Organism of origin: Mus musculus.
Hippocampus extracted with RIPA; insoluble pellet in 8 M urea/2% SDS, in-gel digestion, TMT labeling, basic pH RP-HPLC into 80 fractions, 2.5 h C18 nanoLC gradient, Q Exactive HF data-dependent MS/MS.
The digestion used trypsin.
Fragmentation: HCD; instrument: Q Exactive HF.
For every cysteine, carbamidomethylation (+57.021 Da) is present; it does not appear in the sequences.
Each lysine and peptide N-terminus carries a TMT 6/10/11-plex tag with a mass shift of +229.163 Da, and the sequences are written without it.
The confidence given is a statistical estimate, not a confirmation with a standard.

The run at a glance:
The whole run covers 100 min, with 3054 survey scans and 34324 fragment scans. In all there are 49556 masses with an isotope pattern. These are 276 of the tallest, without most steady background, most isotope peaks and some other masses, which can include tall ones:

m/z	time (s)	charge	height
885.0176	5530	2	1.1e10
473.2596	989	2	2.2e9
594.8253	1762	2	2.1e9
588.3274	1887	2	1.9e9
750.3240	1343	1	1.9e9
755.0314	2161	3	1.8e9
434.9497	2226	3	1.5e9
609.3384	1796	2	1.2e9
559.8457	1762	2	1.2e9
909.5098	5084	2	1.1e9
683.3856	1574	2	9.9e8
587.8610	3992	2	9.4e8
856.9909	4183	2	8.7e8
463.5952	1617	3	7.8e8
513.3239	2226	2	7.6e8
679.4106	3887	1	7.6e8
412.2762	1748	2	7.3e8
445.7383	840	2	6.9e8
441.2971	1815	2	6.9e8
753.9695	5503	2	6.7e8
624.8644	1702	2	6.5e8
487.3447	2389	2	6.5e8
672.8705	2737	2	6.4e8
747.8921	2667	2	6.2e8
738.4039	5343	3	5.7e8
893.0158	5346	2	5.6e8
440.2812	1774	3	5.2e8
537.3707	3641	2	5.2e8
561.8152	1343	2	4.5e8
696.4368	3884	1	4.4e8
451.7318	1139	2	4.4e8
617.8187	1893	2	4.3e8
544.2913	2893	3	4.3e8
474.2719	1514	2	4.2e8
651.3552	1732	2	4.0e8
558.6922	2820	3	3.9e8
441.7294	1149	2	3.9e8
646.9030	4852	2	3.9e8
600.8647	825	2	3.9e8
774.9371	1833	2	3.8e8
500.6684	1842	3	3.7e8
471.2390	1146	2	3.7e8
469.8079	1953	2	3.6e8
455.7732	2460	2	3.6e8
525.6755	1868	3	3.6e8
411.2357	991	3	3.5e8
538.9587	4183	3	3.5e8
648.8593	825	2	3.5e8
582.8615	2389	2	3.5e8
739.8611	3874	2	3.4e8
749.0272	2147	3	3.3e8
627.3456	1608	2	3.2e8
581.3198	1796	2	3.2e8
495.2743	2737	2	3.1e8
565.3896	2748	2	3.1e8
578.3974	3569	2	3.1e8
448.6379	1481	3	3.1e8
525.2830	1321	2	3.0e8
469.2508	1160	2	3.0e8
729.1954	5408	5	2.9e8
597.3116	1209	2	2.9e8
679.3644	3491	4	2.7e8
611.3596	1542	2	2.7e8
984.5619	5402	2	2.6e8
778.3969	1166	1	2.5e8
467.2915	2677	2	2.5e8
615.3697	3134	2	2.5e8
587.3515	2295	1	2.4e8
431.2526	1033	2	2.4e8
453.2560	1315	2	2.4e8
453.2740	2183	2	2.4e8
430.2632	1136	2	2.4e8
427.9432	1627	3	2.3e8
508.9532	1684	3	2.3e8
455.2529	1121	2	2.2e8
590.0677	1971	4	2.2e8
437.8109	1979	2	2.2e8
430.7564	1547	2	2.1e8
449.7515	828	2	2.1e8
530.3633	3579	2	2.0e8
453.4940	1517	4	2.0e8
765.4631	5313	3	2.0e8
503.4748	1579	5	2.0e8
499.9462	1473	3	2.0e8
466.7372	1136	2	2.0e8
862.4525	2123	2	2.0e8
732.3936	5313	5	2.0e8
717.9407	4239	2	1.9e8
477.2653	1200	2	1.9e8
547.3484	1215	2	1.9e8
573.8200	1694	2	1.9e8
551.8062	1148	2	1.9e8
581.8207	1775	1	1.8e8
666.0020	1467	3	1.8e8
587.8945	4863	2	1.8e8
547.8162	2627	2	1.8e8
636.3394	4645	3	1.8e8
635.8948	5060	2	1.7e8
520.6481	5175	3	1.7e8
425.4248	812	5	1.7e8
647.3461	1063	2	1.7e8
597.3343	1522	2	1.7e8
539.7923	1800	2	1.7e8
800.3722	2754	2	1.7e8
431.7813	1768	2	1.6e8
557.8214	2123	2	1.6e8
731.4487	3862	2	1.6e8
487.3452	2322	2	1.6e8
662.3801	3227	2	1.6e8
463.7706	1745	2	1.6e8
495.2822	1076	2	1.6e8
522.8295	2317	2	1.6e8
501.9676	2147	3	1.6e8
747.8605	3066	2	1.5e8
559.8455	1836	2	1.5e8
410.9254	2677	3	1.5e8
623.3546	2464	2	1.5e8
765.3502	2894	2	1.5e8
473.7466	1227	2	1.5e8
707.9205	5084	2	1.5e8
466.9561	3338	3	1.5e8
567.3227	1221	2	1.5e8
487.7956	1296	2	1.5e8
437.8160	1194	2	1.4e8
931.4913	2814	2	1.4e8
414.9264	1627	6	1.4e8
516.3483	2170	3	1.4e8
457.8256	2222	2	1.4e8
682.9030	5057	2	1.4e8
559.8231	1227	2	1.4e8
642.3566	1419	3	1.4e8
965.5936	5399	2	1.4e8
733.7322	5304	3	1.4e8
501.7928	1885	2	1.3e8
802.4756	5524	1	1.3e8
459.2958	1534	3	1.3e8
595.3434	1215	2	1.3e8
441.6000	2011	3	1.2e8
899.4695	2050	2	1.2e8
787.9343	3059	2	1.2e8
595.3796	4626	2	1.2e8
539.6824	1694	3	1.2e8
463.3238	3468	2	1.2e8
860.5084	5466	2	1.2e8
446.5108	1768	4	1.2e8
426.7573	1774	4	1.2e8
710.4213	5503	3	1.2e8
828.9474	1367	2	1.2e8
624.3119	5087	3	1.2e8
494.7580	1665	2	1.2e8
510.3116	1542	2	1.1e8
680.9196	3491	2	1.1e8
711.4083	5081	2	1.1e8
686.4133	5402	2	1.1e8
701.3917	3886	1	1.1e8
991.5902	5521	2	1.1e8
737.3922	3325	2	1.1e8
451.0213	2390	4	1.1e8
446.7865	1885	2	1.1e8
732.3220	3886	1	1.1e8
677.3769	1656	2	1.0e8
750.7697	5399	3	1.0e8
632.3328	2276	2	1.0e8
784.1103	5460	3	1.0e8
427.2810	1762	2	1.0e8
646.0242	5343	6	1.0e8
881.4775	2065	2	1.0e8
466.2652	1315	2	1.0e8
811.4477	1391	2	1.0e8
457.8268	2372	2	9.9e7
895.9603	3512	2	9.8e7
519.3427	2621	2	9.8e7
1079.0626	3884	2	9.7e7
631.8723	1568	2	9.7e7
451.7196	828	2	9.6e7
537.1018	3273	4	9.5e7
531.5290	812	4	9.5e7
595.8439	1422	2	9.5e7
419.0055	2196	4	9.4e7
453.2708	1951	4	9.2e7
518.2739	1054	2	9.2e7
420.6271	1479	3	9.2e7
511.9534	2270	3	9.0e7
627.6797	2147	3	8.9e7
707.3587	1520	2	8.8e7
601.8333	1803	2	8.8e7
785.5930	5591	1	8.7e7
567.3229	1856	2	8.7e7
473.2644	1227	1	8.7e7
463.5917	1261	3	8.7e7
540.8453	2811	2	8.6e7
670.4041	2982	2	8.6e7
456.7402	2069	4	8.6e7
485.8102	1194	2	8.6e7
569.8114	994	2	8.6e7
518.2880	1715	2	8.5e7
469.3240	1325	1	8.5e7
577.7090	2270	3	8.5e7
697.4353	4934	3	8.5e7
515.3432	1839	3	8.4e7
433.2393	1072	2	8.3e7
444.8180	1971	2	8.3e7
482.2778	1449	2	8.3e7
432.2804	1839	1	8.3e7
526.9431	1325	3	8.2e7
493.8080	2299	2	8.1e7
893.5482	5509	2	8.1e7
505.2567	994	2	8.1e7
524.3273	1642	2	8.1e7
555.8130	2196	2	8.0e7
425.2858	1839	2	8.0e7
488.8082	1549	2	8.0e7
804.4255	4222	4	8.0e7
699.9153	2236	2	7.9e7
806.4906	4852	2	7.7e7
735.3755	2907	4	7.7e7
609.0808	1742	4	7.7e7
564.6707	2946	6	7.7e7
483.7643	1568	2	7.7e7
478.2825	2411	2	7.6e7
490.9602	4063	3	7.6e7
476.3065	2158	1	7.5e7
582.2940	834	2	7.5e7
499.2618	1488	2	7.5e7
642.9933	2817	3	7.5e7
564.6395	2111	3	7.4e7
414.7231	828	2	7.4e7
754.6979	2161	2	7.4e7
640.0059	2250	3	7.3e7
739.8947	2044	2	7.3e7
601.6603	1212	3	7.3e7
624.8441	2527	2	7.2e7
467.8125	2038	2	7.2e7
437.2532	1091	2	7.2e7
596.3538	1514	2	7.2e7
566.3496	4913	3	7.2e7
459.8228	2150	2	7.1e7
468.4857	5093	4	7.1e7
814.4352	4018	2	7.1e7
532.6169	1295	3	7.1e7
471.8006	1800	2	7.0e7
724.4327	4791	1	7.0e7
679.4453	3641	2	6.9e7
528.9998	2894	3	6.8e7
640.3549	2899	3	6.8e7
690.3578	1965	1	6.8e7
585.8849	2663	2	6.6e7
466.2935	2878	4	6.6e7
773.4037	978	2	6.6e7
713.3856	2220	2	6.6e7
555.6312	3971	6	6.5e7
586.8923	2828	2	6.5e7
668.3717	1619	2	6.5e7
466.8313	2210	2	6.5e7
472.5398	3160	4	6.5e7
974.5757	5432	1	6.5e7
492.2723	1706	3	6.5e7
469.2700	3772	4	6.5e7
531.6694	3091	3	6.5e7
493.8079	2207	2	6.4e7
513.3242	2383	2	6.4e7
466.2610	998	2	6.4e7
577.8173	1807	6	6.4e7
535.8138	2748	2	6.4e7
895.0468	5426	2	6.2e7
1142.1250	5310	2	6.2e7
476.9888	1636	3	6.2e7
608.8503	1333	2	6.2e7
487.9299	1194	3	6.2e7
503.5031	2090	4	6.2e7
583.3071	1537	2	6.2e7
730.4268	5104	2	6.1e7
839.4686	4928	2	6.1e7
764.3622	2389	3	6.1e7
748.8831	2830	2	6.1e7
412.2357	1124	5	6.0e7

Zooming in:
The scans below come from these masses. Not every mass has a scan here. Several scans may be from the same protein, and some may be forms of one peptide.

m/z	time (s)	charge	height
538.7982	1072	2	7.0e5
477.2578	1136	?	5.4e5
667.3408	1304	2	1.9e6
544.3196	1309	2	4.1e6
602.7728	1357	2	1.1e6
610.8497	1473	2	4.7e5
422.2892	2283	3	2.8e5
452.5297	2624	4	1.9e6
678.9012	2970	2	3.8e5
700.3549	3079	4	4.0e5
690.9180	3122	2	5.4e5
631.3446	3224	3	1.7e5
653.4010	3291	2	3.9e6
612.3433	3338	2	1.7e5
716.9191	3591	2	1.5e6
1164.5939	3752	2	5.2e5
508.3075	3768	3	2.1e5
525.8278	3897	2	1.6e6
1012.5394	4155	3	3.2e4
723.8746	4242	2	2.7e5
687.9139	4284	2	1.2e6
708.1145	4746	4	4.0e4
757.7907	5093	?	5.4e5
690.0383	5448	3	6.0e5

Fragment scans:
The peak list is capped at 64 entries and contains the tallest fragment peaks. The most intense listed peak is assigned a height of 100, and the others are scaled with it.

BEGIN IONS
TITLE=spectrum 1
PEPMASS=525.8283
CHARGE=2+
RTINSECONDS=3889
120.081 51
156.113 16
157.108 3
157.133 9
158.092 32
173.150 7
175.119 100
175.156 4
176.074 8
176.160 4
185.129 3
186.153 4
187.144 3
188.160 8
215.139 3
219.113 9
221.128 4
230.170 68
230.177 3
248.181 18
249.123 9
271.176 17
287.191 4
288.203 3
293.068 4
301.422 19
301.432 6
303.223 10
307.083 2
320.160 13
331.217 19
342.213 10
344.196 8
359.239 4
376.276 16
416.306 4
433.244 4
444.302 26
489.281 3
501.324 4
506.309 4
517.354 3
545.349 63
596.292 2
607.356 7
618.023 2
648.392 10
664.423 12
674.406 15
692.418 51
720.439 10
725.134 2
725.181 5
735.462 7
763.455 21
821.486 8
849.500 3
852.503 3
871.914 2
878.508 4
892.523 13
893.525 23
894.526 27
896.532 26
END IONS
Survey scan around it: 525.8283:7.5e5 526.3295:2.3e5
Proposed sequence: TLTFALR (confidence 99%)
Protein: m7GpppX diphosphatase (Dcps, Q9DAR7)
Fragment annotation: 175.119 [y1]; 288.203 [y2]; 359.239 [y3]; 506.309 [y4]; 607.356 [y5]; 720.439 [y6]; 331.217 [b1]; 444.302 [b2]; 545.349 [b3]; 692.418 [b4]; 763.455 [b5]; 157.108 [y1-H2O]; 158.092 [y1-NH3]; 271.176 [y2-NH3]; 342.213 [y3-NH3]; 489.281 [y4-NH3]; 674.406 [b4-H2O]; 303.223 [a1]; 416.306 [a2]; 517.354 [a3]; 664.423 [a4]; 735.462 [a5]; 157.133 [internal AL-CO]; 185.129 [internal AL]; 187.144 [internal LT-CO]; 215.139 [internal LT]; 219.113 [internal FA]; 221.128 [internal TF-CO]; 249.123 [internal TF]; 320.160 [internal TFA]; 433.244 [internal LTFA]; 120.081 [imm. F]; 230.170 [cleaved tag]

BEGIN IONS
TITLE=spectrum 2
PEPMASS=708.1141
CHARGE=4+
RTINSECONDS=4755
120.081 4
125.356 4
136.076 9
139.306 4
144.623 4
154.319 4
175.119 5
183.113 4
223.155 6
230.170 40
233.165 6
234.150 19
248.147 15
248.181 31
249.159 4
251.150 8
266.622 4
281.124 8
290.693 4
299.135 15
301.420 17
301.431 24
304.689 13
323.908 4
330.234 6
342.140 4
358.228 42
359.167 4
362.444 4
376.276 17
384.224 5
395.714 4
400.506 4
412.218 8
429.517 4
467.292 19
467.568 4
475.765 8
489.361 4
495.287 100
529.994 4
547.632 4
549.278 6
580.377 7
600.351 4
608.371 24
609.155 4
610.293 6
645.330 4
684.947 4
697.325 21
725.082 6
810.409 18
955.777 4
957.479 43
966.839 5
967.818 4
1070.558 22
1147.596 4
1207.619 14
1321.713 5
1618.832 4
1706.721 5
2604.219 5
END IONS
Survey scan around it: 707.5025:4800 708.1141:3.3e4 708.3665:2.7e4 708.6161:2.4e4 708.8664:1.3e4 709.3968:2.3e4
Proposed sequence: QHILNDM[Oxidation]NPSNLHLFISAYNSR (confidence 99%)
Protein: Protein NDRG1 (Ndrg1, Q62433)
Fragment annotation: 175.119 [y1]; 610.293 [y5]; 697.325 [y6]; 810.409 [y7]; 957.479 [y8]; 1070.558 [y9]; 1207.619 [y10]; 1618.832 [y14]; 358.228 [b1]; 495.287 [b2]; 248.147 [b2++]; 608.371 [b3]; 304.689 [b3++]; 475.765 [b6++]; 549.278 [b7++]; 359.167 [y3-NH3]; 1147.596 [b8-CH4SO]; 330.234 [a1]; 467.292 [a2]; 580.377 [a3]; 223.155 [internal HI-CO]; 251.150 [internal HI]; 281.124 [internal NPS-H2O]; 299.135 [internal NPS]; 412.218 [internal PSNL]; 120.081 [imm. F]; 136.076 [imm. Y]; 230.170 [cleaved tag]

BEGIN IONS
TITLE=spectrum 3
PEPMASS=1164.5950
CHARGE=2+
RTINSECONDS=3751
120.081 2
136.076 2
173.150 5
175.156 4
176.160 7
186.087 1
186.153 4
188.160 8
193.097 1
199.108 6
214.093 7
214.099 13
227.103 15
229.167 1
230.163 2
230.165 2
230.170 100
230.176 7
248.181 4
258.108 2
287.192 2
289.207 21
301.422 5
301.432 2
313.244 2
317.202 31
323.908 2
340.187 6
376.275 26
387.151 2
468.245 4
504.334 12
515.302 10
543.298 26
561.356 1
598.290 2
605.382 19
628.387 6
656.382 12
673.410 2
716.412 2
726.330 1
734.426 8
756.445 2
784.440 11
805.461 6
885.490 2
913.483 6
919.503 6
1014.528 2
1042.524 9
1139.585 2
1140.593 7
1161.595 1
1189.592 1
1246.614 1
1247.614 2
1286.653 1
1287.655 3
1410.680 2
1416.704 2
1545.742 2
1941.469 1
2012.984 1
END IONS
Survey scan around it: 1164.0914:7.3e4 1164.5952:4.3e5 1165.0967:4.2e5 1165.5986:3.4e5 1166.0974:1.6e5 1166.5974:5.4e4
Proposed sequence: SPELQEEFGYNAETQK (confidence 99%)
Protein: Arfaptin-2 (Arfip2, Q8K221)
Fragment annotation: 376.275 [y1]; 504.334 [y2]; 605.382 [y3]; 734.426 [y4]; 805.461 [y5]; 919.503 [y6]; 1139.585 [y8]; 1286.653 [y9]; 317.202 [b1]; 543.298 [b3]; 656.382 [b4]; 784.440 [b5]; 913.483 [b6]; 1042.524 [b7]; 1189.592 [b8]; 1246.614 [b9]; 716.412 [y4-H2O]; 289.207 [a1]; 515.302 [a3]; 628.387 [a4]; 756.445 [a5]; 885.490 [a6]; 1014.528 [a7]; 1161.595 [a8]; 186.087 [internal NA]; 199.108 [internal PE-CO]; 227.103 [internal PE]; 258.108 [internal QE]; 340.187 [internal PEL]; 387.151 [internal QEE]; 468.245 [internal PELQ]; 726.330 [internal PELQEE]; 120.081 [imm. F]; 136.076 [imm. Y]; 230.170 [cleaved tag]

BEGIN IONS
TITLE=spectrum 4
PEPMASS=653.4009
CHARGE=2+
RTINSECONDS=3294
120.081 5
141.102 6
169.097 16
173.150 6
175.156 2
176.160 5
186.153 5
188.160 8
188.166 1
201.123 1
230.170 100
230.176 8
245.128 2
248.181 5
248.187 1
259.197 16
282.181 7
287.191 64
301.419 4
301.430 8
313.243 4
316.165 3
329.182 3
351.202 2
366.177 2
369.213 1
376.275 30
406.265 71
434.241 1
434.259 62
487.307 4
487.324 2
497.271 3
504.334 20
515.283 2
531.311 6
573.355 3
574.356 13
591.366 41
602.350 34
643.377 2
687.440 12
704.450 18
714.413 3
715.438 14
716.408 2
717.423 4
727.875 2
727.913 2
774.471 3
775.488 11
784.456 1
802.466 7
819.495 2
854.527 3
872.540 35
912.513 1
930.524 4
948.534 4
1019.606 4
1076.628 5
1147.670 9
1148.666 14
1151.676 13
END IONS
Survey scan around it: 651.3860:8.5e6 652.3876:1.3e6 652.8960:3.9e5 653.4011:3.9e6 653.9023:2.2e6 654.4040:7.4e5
Proposed sequence: GFPALSQK (confidence 99%)
Protein: Numb-like protein (Numbl, O08919) (or a close relative)
Fragment annotation: 376.275 [y1]; 504.334 [y2]; 591.366 [y3]; 704.450 [y4]; 775.488 [y5]; 872.540 [y6]; 1019.606 [y7]; 287.191 [b1]; 434.259 [b2]; 531.311 [b3]; 602.350 [b4]; 715.438 [b5]; 802.466 [b6]; 930.524 [b7]; 487.307 [y2-NH3]; 573.355 [y3-H2O]; 854.527 [y6-H2O]; 784.456 [b6-H2O]; 912.513 [b7-H2O]; 259.197 [a1]; 406.265 [a2]; 574.356 [a4]; 687.440 [a5]; 774.471 [a6]; 141.102 [internal PA-CO]; 169.097 [internal PA]; 201.123 [internal LS]; 245.128 [internal FP]; 282.181 [internal PAL]; 316.165 [internal FPA]; 329.182 [internal LSQ]; 369.213 [internal PALS]; 497.271 [internal PALSQ]; 120.081 [imm. F]; 230.170 [cleaved tag]

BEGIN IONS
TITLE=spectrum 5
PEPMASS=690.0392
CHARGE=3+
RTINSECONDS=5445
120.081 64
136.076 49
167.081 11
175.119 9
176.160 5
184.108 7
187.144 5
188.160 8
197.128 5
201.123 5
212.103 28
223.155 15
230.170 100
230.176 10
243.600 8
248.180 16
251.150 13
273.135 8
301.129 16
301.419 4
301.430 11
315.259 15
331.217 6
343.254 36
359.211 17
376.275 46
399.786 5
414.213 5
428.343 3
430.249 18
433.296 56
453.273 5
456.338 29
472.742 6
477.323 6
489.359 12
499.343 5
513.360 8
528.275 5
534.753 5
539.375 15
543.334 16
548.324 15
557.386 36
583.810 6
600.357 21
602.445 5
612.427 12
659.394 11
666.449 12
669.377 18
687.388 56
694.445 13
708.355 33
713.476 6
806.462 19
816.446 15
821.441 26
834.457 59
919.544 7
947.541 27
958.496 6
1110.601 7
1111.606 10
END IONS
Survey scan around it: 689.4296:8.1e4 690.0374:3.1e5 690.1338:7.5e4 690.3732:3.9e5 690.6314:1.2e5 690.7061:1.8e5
Proposed sequence: EALGSFIYHLCN[Deamidated]GK (confidence 99%)
Protein: Integral membrane protein 2C (Itm2c, Q91VK4)
Fragment annotation: 376.275 [y1]; 433.296 [y2]; 548.324 [y3]; 708.355 [y4]; 821.441 [y5]; 958.496 [y6]; 359.211 [b1]; 430.249 [b2]; 543.334 [b3]; 600.357 [b4]; 687.388 [b5]; 834.457 [b6]; 947.541 [b7]; 1110.601 [b8]; 669.377 [b5-H2O]; 816.446 [b6-H2O]; 331.217 [a1]; 659.394 [a5]; 806.462 [a6]; 919.544 [a7]; 223.155 [internal HL-CO]; 251.150 [internal HL]; 273.135 [internal YH-CO]; 301.129 [internal YH]; 414.213 [internal IYH]; 120.081 [imm. F]; 136.076 [imm. Y]; 230.170 [cleaved tag]

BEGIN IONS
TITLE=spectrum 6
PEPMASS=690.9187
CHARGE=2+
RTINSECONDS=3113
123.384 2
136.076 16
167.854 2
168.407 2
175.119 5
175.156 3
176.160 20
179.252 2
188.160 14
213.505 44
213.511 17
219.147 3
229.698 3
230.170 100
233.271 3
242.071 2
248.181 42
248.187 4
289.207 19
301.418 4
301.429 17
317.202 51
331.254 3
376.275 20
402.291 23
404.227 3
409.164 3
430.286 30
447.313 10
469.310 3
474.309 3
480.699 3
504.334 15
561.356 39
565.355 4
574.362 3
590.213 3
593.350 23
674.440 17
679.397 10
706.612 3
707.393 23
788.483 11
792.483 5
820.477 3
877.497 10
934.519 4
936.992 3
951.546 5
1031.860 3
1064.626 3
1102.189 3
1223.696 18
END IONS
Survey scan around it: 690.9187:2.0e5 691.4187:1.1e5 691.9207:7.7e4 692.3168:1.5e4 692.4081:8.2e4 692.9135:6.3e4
Proposed sequence: SLYNLGGAK (confidence 99%)
Fragment annotation: 376.275 [y1]; 447.313 [y2]; 504.334 [y3]; 561.356 [y4]; 674.440 [y5]; 788.483 [y6]; 951.546 [y7]; 1064.626 [y8]; 317.202 [b1]; 430.286 [b2]; 593.350 [b3]; 707.393 [b4]; 820.477 [b5]; 877.497 [b6]; 934.519 [b7]; 289.207 [a1]; 402.291 [a2]; 565.355 [a3]; 679.397 [a4]; 792.483 [a5]; 136.076 [imm. Y]; 230.170 [cleaved tag]

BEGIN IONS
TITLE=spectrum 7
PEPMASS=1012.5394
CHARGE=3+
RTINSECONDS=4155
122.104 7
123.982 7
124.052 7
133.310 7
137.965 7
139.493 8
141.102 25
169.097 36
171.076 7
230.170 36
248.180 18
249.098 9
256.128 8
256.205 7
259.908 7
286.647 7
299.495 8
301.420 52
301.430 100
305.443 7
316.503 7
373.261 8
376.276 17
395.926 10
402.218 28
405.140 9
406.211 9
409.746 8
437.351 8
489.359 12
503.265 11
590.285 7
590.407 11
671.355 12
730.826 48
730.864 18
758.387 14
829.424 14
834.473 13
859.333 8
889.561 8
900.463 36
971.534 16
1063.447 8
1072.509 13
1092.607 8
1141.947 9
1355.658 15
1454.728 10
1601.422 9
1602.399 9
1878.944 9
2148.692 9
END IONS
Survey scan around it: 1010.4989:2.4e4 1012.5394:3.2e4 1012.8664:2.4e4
Proposed sequence: none found

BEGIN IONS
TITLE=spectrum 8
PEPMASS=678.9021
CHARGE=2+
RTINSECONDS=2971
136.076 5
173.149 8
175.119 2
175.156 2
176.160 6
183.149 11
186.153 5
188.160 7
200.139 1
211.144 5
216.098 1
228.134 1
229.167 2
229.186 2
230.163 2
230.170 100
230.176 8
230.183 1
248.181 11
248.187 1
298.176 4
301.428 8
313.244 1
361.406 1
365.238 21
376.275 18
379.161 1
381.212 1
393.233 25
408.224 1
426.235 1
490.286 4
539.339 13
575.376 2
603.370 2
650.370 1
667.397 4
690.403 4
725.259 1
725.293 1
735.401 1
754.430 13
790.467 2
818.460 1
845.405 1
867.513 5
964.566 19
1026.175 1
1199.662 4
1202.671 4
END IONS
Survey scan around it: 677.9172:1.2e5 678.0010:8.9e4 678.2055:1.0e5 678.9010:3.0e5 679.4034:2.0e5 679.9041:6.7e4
Proposed sequence: YPLSQYK (confidence 99%)
Protein: Phosphatidylinositol 4,5-bisphosphate 3-kinase catalytic subunit alpha isoform (Pik3ca, P42337)
Fragment annotation: 376.275 [y1]; 539.339 [y2]; 667.397 [y3]; 754.430 [y4]; 867.513 [y5]; 964.566 [y6]; 393.233 [b1]; 490.286 [b2]; 603.370 [b3]; 690.403 [b4]; 818.460 [b5]; 650.370 [y3-NH3]; 365.238 [a1]; 575.376 [a3]; 790.467 [a5]; 298.176 [internal PLS]; 379.161 [internal SQY]; 426.235 [internal PLSQ]; 136.076 [imm. Y]; 230.170 [cleaved tag]

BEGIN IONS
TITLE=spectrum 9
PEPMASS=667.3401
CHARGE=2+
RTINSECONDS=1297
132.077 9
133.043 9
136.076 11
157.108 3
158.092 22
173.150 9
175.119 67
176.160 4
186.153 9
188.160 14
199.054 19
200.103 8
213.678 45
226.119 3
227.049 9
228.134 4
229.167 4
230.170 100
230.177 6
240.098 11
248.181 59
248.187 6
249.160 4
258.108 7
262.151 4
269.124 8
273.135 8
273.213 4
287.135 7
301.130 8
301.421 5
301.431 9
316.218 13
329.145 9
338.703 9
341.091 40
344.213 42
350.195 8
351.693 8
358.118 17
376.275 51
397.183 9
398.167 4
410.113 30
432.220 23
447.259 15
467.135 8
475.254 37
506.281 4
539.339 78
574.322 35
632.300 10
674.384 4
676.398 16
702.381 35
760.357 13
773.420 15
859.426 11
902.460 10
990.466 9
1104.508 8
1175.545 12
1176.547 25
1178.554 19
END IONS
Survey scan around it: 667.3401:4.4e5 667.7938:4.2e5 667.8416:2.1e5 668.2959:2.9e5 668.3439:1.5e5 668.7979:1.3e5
Proposed sequence: NMVQAEQER (confidence 99%)
Protein: Huntingtin (Htt, P42859)
Fragment annotation: 175.119 [y1]; 432.220 [y3]; 632.300 [y5]; 760.357 [y6]; 859.426 [y7]; 990.466 [y8]; 344.213 [b1]; 475.254 [b2]; 574.322 [b3]; 702.381 [b4]; 773.420 [b5]; 902.460 [b6]; 157.108 [y1-H2O]; 158.092 [y1-NH3]; 287.135 [y2-NH3]; 316.218 [a1]; 447.259 [a2]; 674.384 [a4]; 329.145 [internal QAE]; 230.170 [cleaved tag]

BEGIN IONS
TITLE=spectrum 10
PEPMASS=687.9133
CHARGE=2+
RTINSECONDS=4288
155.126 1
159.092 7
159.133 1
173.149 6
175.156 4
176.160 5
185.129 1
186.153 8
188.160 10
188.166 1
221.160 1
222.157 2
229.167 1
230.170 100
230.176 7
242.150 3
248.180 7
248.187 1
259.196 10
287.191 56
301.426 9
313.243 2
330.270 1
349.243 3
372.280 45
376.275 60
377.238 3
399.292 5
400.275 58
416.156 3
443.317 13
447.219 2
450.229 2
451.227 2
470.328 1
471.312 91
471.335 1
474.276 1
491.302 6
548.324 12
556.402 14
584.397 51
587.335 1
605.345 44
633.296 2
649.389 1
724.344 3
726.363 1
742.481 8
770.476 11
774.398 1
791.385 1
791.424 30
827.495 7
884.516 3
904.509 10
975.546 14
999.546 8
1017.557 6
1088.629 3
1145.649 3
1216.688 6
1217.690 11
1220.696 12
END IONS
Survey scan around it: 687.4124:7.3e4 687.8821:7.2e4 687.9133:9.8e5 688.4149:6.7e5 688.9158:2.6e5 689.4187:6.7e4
Proposed sequence: GIALWGGDK (confidence 99%)
Protein: Eukaryotic translation initiation factor 3 subunit B (Eif3b, Q8JZQ9)
Fragment annotation: 376.275 [y1]; 491.302 [y2]; 548.324 [y3]; 605.345 [y4]; 791.424 [y5]; 904.509 [y6]; 975.546 [y7]; 1088.629 [y8]; 287.191 [b1]; 400.275 [b2]; 471.312 [b3]; 584.397 [b4]; 770.476 [b5]; 827.495 [b6]; 884.516 [b7]; 999.546 [b8]; 474.276 [y2-NH3]; 587.335 [y4-H2O]; 774.398 [y5-NH3]; 259.196 [a1]; 372.280 [a2]; 443.317 [a3]; 556.402 [a4]; 742.481 [a5]; 185.129 [internal IA]; 416.156 [internal WGGD]; 159.092 [imm. W]; 230.170 [cleaved tag]

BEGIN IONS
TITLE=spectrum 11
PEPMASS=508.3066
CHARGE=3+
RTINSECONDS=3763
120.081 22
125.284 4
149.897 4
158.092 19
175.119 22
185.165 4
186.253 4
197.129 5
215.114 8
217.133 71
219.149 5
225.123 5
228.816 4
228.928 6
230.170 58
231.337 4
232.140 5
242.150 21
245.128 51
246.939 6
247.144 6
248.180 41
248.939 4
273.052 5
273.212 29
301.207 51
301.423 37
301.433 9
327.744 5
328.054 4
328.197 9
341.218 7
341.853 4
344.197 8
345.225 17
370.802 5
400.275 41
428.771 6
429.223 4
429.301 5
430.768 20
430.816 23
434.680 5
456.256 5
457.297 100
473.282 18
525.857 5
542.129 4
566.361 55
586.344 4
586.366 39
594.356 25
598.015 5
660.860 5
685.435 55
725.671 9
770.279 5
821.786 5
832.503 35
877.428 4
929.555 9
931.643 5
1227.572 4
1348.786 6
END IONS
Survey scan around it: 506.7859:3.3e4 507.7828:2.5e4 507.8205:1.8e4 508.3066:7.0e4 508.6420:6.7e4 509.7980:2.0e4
Proposed sequence: AVGHPFVIQLGR (confidence 99%)
Protein: Exportin-1 (Xpo1, Q6P5F9)
Fragment annotation: 175.119 [y1]; 232.140 [y2]; 345.225 [y3]; 473.282 [y4]; 586.366 [y5]; 685.435 [y6]; 832.503 [y7]; 929.555 [y8]; 301.207 [b1]; 400.275 [b2]; 457.297 [b3]; 594.356 [b4]; 1348.786 [b11]; 158.092 [y1-NH3]; 215.114 [y2-NH3]; 328.197 [y3-NH3]; 456.256 [y4-NH3]; 273.212 [a1]; 429.301 [a3]; 566.361 [a4]; 217.133 [internal PF-CO]; 219.149 [internal FV-CO]; 242.150 [internal IQ]; 245.128 [internal PF]; 247.144 [internal FV]; 341.218 [internal VIQ]; 344.197 [internal PFV]; 120.081 [imm. F]; 230.170 [cleaved tag]

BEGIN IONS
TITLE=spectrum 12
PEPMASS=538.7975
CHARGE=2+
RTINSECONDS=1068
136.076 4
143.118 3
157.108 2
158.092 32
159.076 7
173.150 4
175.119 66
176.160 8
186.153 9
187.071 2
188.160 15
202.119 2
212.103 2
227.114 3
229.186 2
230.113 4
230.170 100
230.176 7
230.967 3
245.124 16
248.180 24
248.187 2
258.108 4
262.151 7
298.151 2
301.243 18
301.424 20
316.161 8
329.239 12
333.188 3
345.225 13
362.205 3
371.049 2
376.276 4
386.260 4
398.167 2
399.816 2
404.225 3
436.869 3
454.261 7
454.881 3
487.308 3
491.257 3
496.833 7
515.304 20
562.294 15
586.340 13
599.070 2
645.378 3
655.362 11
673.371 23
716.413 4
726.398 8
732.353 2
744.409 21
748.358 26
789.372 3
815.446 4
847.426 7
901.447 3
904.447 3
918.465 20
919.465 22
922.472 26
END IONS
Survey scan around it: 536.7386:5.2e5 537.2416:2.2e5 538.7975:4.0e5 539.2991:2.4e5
Proposed sequence: VGEASAASR (confidence 99%)
Protein: Huntingtin (Htt, P42859)
Fragment annotation: 175.119 [y1]; 262.151 [y2]; 333.188 [y3]; 404.225 [y4]; 491.257 [y5]; 562.294 [y6]; 748.358 [y8]; 329.239 [b1]; 386.260 [b2]; 515.304 [b3]; 586.340 [b4]; 673.371 [b5]; 744.409 [b6]; 815.446 [b7]; 157.108 [y1-H2O]; 158.092 [y1-NH3]; 245.124 [y2-NH3]; 316.161 [y3-NH3]; 655.362 [b5-H2O]; 726.398 [b6-H2O]; 301.243 [a1]; 487.308 [a3]; 645.378 [a5]; 716.413 [a6]; 159.076 [internal AS]; 187.071 [internal GE]; 212.103 [internal ASA-H2O]; 230.113 [internal ASA]; 258.108 [internal GEA]; 230.170 [cleaved tag]

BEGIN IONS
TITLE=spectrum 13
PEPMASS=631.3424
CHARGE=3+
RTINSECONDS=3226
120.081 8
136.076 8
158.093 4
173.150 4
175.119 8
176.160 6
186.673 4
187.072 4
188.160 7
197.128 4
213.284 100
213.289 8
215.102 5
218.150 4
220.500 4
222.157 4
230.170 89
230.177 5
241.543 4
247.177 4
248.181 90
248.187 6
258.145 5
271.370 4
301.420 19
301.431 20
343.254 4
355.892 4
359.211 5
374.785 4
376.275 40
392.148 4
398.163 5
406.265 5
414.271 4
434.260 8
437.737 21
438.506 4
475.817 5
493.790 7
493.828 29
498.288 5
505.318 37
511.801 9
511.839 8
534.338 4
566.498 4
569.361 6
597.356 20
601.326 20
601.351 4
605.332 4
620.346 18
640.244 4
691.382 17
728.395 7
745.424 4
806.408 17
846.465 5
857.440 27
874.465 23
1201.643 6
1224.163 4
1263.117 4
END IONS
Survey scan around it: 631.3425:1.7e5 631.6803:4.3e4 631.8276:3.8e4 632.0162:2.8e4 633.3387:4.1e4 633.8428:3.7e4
Proposed sequence: ERVMEIVDADEK (confidence 90%)
Protein: FACT complex subunit SPT16 (Supt16h, Q920B9)
Fragment annotation: 376.275 [y1]; 505.318 [y2]; 620.346 [y3]; 691.382 [y4]; 806.408 [y5]; 359.211 [b1]; 745.424 [b4]; 874.465 [b5]; 437.737 [b5++]; 1201.643 [b8]; 601.326 [b8++]; 498.288 [b2-NH3]; 597.356 [b3-NH3]; 728.395 [b4-NH3]; 857.440 [b5-NH3]; 846.465 [a5]; 230.170 [cleaved tag]

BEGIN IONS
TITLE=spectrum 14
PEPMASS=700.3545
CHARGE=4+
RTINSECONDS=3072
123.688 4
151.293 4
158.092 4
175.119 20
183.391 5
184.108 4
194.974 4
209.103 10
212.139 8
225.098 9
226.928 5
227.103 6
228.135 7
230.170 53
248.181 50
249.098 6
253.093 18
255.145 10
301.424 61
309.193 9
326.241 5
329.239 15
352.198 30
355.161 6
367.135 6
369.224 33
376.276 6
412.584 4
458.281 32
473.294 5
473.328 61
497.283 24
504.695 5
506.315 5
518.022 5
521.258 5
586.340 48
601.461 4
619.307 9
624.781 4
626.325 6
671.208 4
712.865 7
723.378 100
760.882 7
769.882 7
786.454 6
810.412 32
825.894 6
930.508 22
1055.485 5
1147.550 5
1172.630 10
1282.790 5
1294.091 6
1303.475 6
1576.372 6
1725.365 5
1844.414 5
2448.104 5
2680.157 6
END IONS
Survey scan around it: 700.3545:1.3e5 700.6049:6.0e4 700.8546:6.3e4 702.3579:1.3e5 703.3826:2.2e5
Proposed sequence: VEQLSSGLEHDNLEAHSPEQPPR (confidence 99%)
Protein: Pyridoxal-dependent decarboxylase domain-containing protein 1 (Pdxdc1, Q99K01)
Fragment annotation: 175.119 [y1]; 369.224 [y3]; 497.283 [y4]; 626.325 [y5]; 723.378 [y6]; 810.412 [y7]; 1147.550 [y10]; 329.239 [b1]; 458.281 [b2]; 586.340 [b3]; 786.454 [b5]; 930.508 [b7]; 1172.630 [b9]; 712.865 [b11++]; 769.882 [b12++]; 158.092 [y1-NH3]; 255.145 [y2-NH3]; 352.198 [y3-NH3]; 760.882 [b12-H2O++]; 209.103 [internal AH]; 225.098 [internal HS]; 227.103 [internal PE]; 228.135 [internal NL]; 253.093 [internal HD]; 355.161 [internal PEQ]; 367.135 [internal HDN]; 230.170 [cleaved tag]

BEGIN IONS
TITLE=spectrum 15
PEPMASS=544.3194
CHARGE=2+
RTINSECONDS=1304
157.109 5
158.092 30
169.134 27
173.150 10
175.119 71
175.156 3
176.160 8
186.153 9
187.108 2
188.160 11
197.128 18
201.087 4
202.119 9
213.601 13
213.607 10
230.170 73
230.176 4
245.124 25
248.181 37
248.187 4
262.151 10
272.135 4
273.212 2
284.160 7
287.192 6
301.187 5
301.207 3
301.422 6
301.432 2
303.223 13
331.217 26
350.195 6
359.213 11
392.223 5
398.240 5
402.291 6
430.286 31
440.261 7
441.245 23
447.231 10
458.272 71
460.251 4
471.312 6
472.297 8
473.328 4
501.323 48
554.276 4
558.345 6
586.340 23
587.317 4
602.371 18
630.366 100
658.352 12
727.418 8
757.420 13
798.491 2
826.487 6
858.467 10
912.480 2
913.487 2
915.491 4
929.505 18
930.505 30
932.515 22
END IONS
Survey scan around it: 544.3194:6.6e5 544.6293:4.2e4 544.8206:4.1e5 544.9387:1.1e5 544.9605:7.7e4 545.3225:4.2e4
Proposed sequence: TVAEPVSR (confidence 99%)
Protein: Huntingtin (Htt, P42859)
Fragment annotation: 175.119 [y1]; 262.151 [y2]; 458.272 [y4]; 587.317 [y5]; 658.352 [y6]; 757.420 [y7]; 331.217 [b1]; 430.286 [b2]; 501.323 [b3]; 630.366 [b4]; 727.418 [b5]; 826.487 [b6]; 157.109 [y1-H2O]; 158.092 [y1-NH3]; 245.124 [y2-NH3]; 440.261 [y4-H2O]; 441.245 [y4-NH3]; 303.223 [a1]; 402.291 [a2]; 473.328 [a3]; 602.371 [a4]; 798.491 [a6]; 169.134 [internal PV-CO]; 187.108 [internal VS]; 197.128 [internal PV]; 201.087 [internal AE]; 284.160 [internal PVS]; 230.170 [cleaved tag]

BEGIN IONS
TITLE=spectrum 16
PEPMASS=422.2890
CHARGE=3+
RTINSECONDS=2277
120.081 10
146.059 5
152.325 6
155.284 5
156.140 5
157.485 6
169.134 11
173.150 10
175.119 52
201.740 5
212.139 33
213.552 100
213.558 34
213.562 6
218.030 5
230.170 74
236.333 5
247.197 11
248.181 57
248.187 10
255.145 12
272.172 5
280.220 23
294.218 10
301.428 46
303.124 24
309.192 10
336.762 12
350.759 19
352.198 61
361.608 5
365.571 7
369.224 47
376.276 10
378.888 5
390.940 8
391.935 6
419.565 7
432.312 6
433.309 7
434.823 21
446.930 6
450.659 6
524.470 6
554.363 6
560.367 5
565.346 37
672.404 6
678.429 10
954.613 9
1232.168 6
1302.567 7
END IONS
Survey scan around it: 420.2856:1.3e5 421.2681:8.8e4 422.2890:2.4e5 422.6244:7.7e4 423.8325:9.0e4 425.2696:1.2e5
Proposed sequence: KIPVPPR (confidence 99%)
Protein: Eukaryotic translation initiation factor 2 subunit 3, X-linked (Eif2s3x, Q9Z0N1)
Fragment annotation: 175.119 [y1]; 272.172 [y2]; 369.224 [y3]; 565.346 [y5]; 678.429 [y6]; 294.218 [b1++]; 350.759 [b2++]; 255.145 [y2-NH3]; 352.198 [y3-NH3]; 230.170 [cleaved tag]

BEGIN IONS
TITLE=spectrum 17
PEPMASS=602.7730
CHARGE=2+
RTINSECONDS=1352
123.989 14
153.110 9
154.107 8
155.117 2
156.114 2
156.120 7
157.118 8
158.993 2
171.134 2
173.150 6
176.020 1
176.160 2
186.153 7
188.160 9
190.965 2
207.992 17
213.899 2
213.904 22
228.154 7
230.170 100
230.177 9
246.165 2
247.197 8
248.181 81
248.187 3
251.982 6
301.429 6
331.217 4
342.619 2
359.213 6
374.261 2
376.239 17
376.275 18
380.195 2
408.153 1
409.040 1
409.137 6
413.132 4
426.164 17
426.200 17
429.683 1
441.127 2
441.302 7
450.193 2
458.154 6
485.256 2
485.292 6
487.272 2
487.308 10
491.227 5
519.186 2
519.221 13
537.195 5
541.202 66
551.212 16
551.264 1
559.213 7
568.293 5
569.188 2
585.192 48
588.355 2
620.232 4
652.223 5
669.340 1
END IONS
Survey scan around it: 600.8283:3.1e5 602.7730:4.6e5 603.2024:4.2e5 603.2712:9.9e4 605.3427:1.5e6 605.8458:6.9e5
Proposed sequence: not identified

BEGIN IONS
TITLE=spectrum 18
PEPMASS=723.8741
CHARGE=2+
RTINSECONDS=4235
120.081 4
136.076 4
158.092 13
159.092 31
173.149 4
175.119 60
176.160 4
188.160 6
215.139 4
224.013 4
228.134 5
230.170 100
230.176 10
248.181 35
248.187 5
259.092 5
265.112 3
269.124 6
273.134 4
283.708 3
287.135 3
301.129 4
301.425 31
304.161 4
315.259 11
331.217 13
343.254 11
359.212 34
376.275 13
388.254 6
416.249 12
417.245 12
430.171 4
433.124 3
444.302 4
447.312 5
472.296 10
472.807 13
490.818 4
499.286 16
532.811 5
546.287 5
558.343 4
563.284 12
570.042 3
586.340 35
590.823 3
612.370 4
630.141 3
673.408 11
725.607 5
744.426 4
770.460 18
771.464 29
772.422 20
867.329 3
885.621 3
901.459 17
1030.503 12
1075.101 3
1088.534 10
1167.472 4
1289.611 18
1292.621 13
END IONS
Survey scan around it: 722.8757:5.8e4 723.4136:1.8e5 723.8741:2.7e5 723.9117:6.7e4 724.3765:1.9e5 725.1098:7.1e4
Proposed sequence: EINWEELER (confidence 99%)
Protein: Protein kinase C theta type (Prkcq, Q02111)
Fragment annotation: 175.119 [y1]; 304.161 [y2]; 417.245 [y3]; 546.287 [y4]; 1088.534 [y8]; 359.212 [b1]; 472.296 [b2]; 586.340 [b3]; 772.422 [b4]; 901.459 [b5]; 1030.503 [b6]; 158.092 [y1-NH3]; 287.135 [y2-NH3]; 331.217 [a1]; 444.302 [a2]; 558.343 [a3]; 744.426 [a4]; 430.171 [internal NWE]; 159.092 [imm. W]; 230.170 [cleaved tag]

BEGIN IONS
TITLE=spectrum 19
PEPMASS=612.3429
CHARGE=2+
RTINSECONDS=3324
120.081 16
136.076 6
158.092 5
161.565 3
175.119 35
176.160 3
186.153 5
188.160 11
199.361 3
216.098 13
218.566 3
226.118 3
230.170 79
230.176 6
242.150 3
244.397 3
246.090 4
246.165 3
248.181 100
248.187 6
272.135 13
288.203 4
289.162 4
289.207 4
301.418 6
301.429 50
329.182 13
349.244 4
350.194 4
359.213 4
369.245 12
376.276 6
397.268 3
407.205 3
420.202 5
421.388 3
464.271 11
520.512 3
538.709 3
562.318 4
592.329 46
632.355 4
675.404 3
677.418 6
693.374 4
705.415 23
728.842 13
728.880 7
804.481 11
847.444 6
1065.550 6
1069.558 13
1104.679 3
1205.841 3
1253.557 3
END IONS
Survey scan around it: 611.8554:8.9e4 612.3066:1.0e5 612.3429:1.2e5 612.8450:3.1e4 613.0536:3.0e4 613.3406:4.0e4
Proposed sequence: FSQLVMNR (confidence 99%)
Protein: Serine/threonine-protein kinase SMG1 (Smg1, Q8BKX6)
Fragment annotation: 175.119 [y1]; 289.162 [y2]; 420.202 [y3]; 632.355 [y5]; 847.444 [y7]; 464.271 [b2]; 592.329 [b3]; 705.415 [b4]; 804.481 [b5]; 158.092 [y1-NH3]; 272.135 [y2-NH3]; 349.244 [a1]; 677.418 [a4]; 329.182 [internal SQL]; 120.081 [imm. F]; 230.170 [cleaved tag]

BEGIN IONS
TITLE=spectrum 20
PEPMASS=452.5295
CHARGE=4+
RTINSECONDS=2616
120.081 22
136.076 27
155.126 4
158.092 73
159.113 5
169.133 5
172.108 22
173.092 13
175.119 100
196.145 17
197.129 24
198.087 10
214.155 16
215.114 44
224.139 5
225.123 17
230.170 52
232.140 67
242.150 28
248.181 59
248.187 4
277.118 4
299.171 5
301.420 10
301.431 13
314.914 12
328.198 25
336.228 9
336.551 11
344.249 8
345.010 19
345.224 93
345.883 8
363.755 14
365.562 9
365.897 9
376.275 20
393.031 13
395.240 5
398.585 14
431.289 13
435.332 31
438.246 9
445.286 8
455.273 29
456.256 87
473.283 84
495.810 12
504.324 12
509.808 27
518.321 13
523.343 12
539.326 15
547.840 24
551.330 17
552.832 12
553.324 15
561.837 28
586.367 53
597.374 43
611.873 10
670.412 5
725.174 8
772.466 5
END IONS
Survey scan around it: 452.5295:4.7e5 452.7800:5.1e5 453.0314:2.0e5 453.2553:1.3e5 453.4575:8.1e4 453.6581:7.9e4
Proposed sequence: RKYESVLQLGR (confidence 99%)
Protein: Arfaptin-2 (Arfip2, Q8K221)
Fragment annotation: 175.119 [y1]; 232.140 [y2]; 345.224 [y3]; 473.283 [y4]; 586.367 [y5]; 772.466 [y7]; 518.321 [b4++]; 345.883 [b4+++]; 561.837 [b5++]; 158.092 [y1-NH3]; 215.114 [y2-NH3]; 328.198 [y3-NH3]; 455.273 [y4-H2O]; 456.256 [y4-NH3]; 363.755 [b2-NH3++]; 445.286 [b3-NH3++]; 509.808 [b4-NH3++]; 552.832 [b5-H2O++]; 553.324 [b5-NH3++]; 214.155 [internal LQ-CO]; 242.150 [internal LQ]; 299.171 [internal QLG]; 136.076 [imm. Y]; 230.170 [cleaved tag]

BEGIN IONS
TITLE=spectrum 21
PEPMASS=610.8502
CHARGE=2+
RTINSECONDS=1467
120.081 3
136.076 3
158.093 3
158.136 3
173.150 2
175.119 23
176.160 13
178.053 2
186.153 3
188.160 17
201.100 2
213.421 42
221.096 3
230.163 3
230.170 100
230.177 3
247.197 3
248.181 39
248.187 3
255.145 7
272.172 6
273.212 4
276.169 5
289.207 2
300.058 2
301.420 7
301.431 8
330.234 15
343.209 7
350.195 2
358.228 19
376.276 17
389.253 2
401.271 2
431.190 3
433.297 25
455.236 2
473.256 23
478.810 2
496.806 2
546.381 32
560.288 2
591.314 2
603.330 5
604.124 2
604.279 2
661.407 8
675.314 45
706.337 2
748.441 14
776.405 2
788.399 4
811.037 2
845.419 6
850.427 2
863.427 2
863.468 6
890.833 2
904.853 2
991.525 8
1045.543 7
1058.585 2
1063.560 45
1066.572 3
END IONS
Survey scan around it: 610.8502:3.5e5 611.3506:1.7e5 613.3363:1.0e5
Proposed sequence: QDSDLGK (confidence 99%)
Protein: Leiomodin-1 (Lmod1, Q8BVA4)
Fragment annotation: 376.276 [y1]; 433.297 [y2]; 546.381 [y3]; 661.407 [y4]; 748.441 [y5]; 863.468 [y6]; 358.228 [b1]; 473.256 [b2]; 560.288 [b3]; 675.314 [b4]; 788.399 [b5]; 845.419 [b6]; 330.234 [a1]; 230.170 [cleaved tag]

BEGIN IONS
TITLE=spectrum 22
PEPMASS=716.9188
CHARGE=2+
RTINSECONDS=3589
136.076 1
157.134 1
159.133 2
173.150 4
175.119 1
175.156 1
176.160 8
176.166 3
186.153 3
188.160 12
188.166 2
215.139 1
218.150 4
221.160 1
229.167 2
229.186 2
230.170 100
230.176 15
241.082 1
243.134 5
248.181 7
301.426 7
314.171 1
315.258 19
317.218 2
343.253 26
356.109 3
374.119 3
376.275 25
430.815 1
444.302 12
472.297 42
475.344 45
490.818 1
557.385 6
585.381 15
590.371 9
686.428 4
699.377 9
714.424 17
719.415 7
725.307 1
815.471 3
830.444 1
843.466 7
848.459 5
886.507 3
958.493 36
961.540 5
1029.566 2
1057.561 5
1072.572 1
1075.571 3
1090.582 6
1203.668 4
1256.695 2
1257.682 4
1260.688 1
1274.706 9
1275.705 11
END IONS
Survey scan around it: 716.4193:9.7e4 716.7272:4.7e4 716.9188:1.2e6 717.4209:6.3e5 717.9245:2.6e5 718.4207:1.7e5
Proposed sequence: LELEEDVK (confidence 99%)
Protein: Integral membrane protein 2C (Itm2c, Q91VK4)
Fragment annotation: 376.275 [y1]; 475.344 [y2]; 590.371 [y3]; 719.415 [y4]; 848.459 [y5]; 961.540 [y6]; 1090.582 [y7]; 343.253 [b1]; 472.297 [b2]; 585.381 [b3]; 714.424 [b4]; 843.466 [b5]; 958.493 [b6]; 1057.561 [b7]; 830.444 [y5-H2O]; 1072.572 [y7-H2O]; 315.258 [a1]; 444.302 [a2]; 557.385 [a3]; 686.428 [a4]; 815.471 [a5]; 1029.566 [a7]; 215.139 [internal EL-CO]; 243.134 [internal EL]; 356.109 [internal EED-H2O]; 374.119 [internal EED]; 230.170 [cleaved tag]

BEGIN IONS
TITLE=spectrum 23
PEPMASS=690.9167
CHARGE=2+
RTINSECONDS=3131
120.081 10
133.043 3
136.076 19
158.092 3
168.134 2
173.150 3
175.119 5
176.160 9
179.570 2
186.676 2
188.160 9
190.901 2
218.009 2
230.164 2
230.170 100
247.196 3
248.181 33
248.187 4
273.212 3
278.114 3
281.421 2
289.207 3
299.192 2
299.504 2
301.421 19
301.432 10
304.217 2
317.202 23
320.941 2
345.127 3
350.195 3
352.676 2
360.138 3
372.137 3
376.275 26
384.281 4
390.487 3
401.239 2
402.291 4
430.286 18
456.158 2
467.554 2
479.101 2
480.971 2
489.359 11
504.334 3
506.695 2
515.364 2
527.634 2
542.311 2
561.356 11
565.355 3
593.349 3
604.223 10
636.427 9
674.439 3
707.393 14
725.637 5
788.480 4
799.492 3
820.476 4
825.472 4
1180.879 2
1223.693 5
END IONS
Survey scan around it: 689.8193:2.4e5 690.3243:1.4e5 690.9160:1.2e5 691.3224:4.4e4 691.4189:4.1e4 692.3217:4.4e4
Same precursor as scan 6 and at about the same time. The peaks in common include scan 6's b3, b4, b5, y1, y3, y4, y5 and y6.
Proposed sequence: SLYNLGGAK (confidence 99%)
Fragment annotation: 376.275 [y1]; 504.334 [y3]; 561.356 [y4]; 674.439 [y5]; 788.480 [y6]; 317.202 [b1]; 430.286 [b2]; 593.349 [b3]; 707.393 [b4]; 820.476 [b5]; 289.207 [a1]; 402.291 [a2]; 565.355 [a3]; 136.076 [imm. Y]; 230.170 [cleaved tag]

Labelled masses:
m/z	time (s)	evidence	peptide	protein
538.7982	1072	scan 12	VGEASAASR	Htt
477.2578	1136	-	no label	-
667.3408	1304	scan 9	NMVQAEQER	Htt
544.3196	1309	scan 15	TVAEPVSR	Htt
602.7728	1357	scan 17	no label	-
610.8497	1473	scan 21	QDSDLGK	Lmod1
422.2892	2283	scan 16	KIPVPPR	Eif2s3x
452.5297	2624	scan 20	RKYESVLQLGR	Arfip2
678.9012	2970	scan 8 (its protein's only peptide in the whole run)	YPLSQYK	Pik3ca (rests on one peptide)
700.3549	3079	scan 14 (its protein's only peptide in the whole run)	VEQLSSGLEHDNLEAHSPEQPPR	Pdxdc1 (rests on one peptide)
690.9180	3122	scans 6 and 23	SLYNLGGAK	-
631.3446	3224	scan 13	ERVMEIVDADEK	Supt16h
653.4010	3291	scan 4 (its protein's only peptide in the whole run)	GFPALSQK	Numbl (or a close relative) (rests on one peptide)
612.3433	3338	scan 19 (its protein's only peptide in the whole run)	FSQLVMNR	Smg1 (rests on one peptide)
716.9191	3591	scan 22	LELEEDVK	Itm2c
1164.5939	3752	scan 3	SPELQEEFGYNAETQK	Arfip2
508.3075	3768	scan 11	AVGHPFVIQLGR	Xpo1
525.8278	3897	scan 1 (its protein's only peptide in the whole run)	TLTFALR	Dcps (rests on one peptide)
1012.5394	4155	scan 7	no label	-
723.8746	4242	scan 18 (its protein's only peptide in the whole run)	EINWEELER	Prkcq (rests on one peptide)
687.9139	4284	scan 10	GIALWGGDK	Eif3b
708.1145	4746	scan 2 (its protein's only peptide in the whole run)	QHILNDM[Oxidation]NPSNLHLFISAYNSR	Ndrg1 (rests on one peptide)
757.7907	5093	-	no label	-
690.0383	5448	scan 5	EALGSFIYHLCN[Deamidated]GK	Itm2c

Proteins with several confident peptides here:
- Scans 3 and 20: 2 peptides of Arfaptin-2 (Arfip2, Q8K221). These scans cover residues 138-148 and 175-190 of its 341 residues.
- Scans 5 and 22: 2 peptides of Integral membrane protein 2C (Itm2c, Q91VK4). These scans cover residues 114-121 and 214-227 of its 269 residues.
- Scans 9, 12 and 15: 3 peptides of Huntingtin (Htt, P42859). These scans cover residues 1183-1191, 1357-1365 and 2735-2742 of its 3119 residues.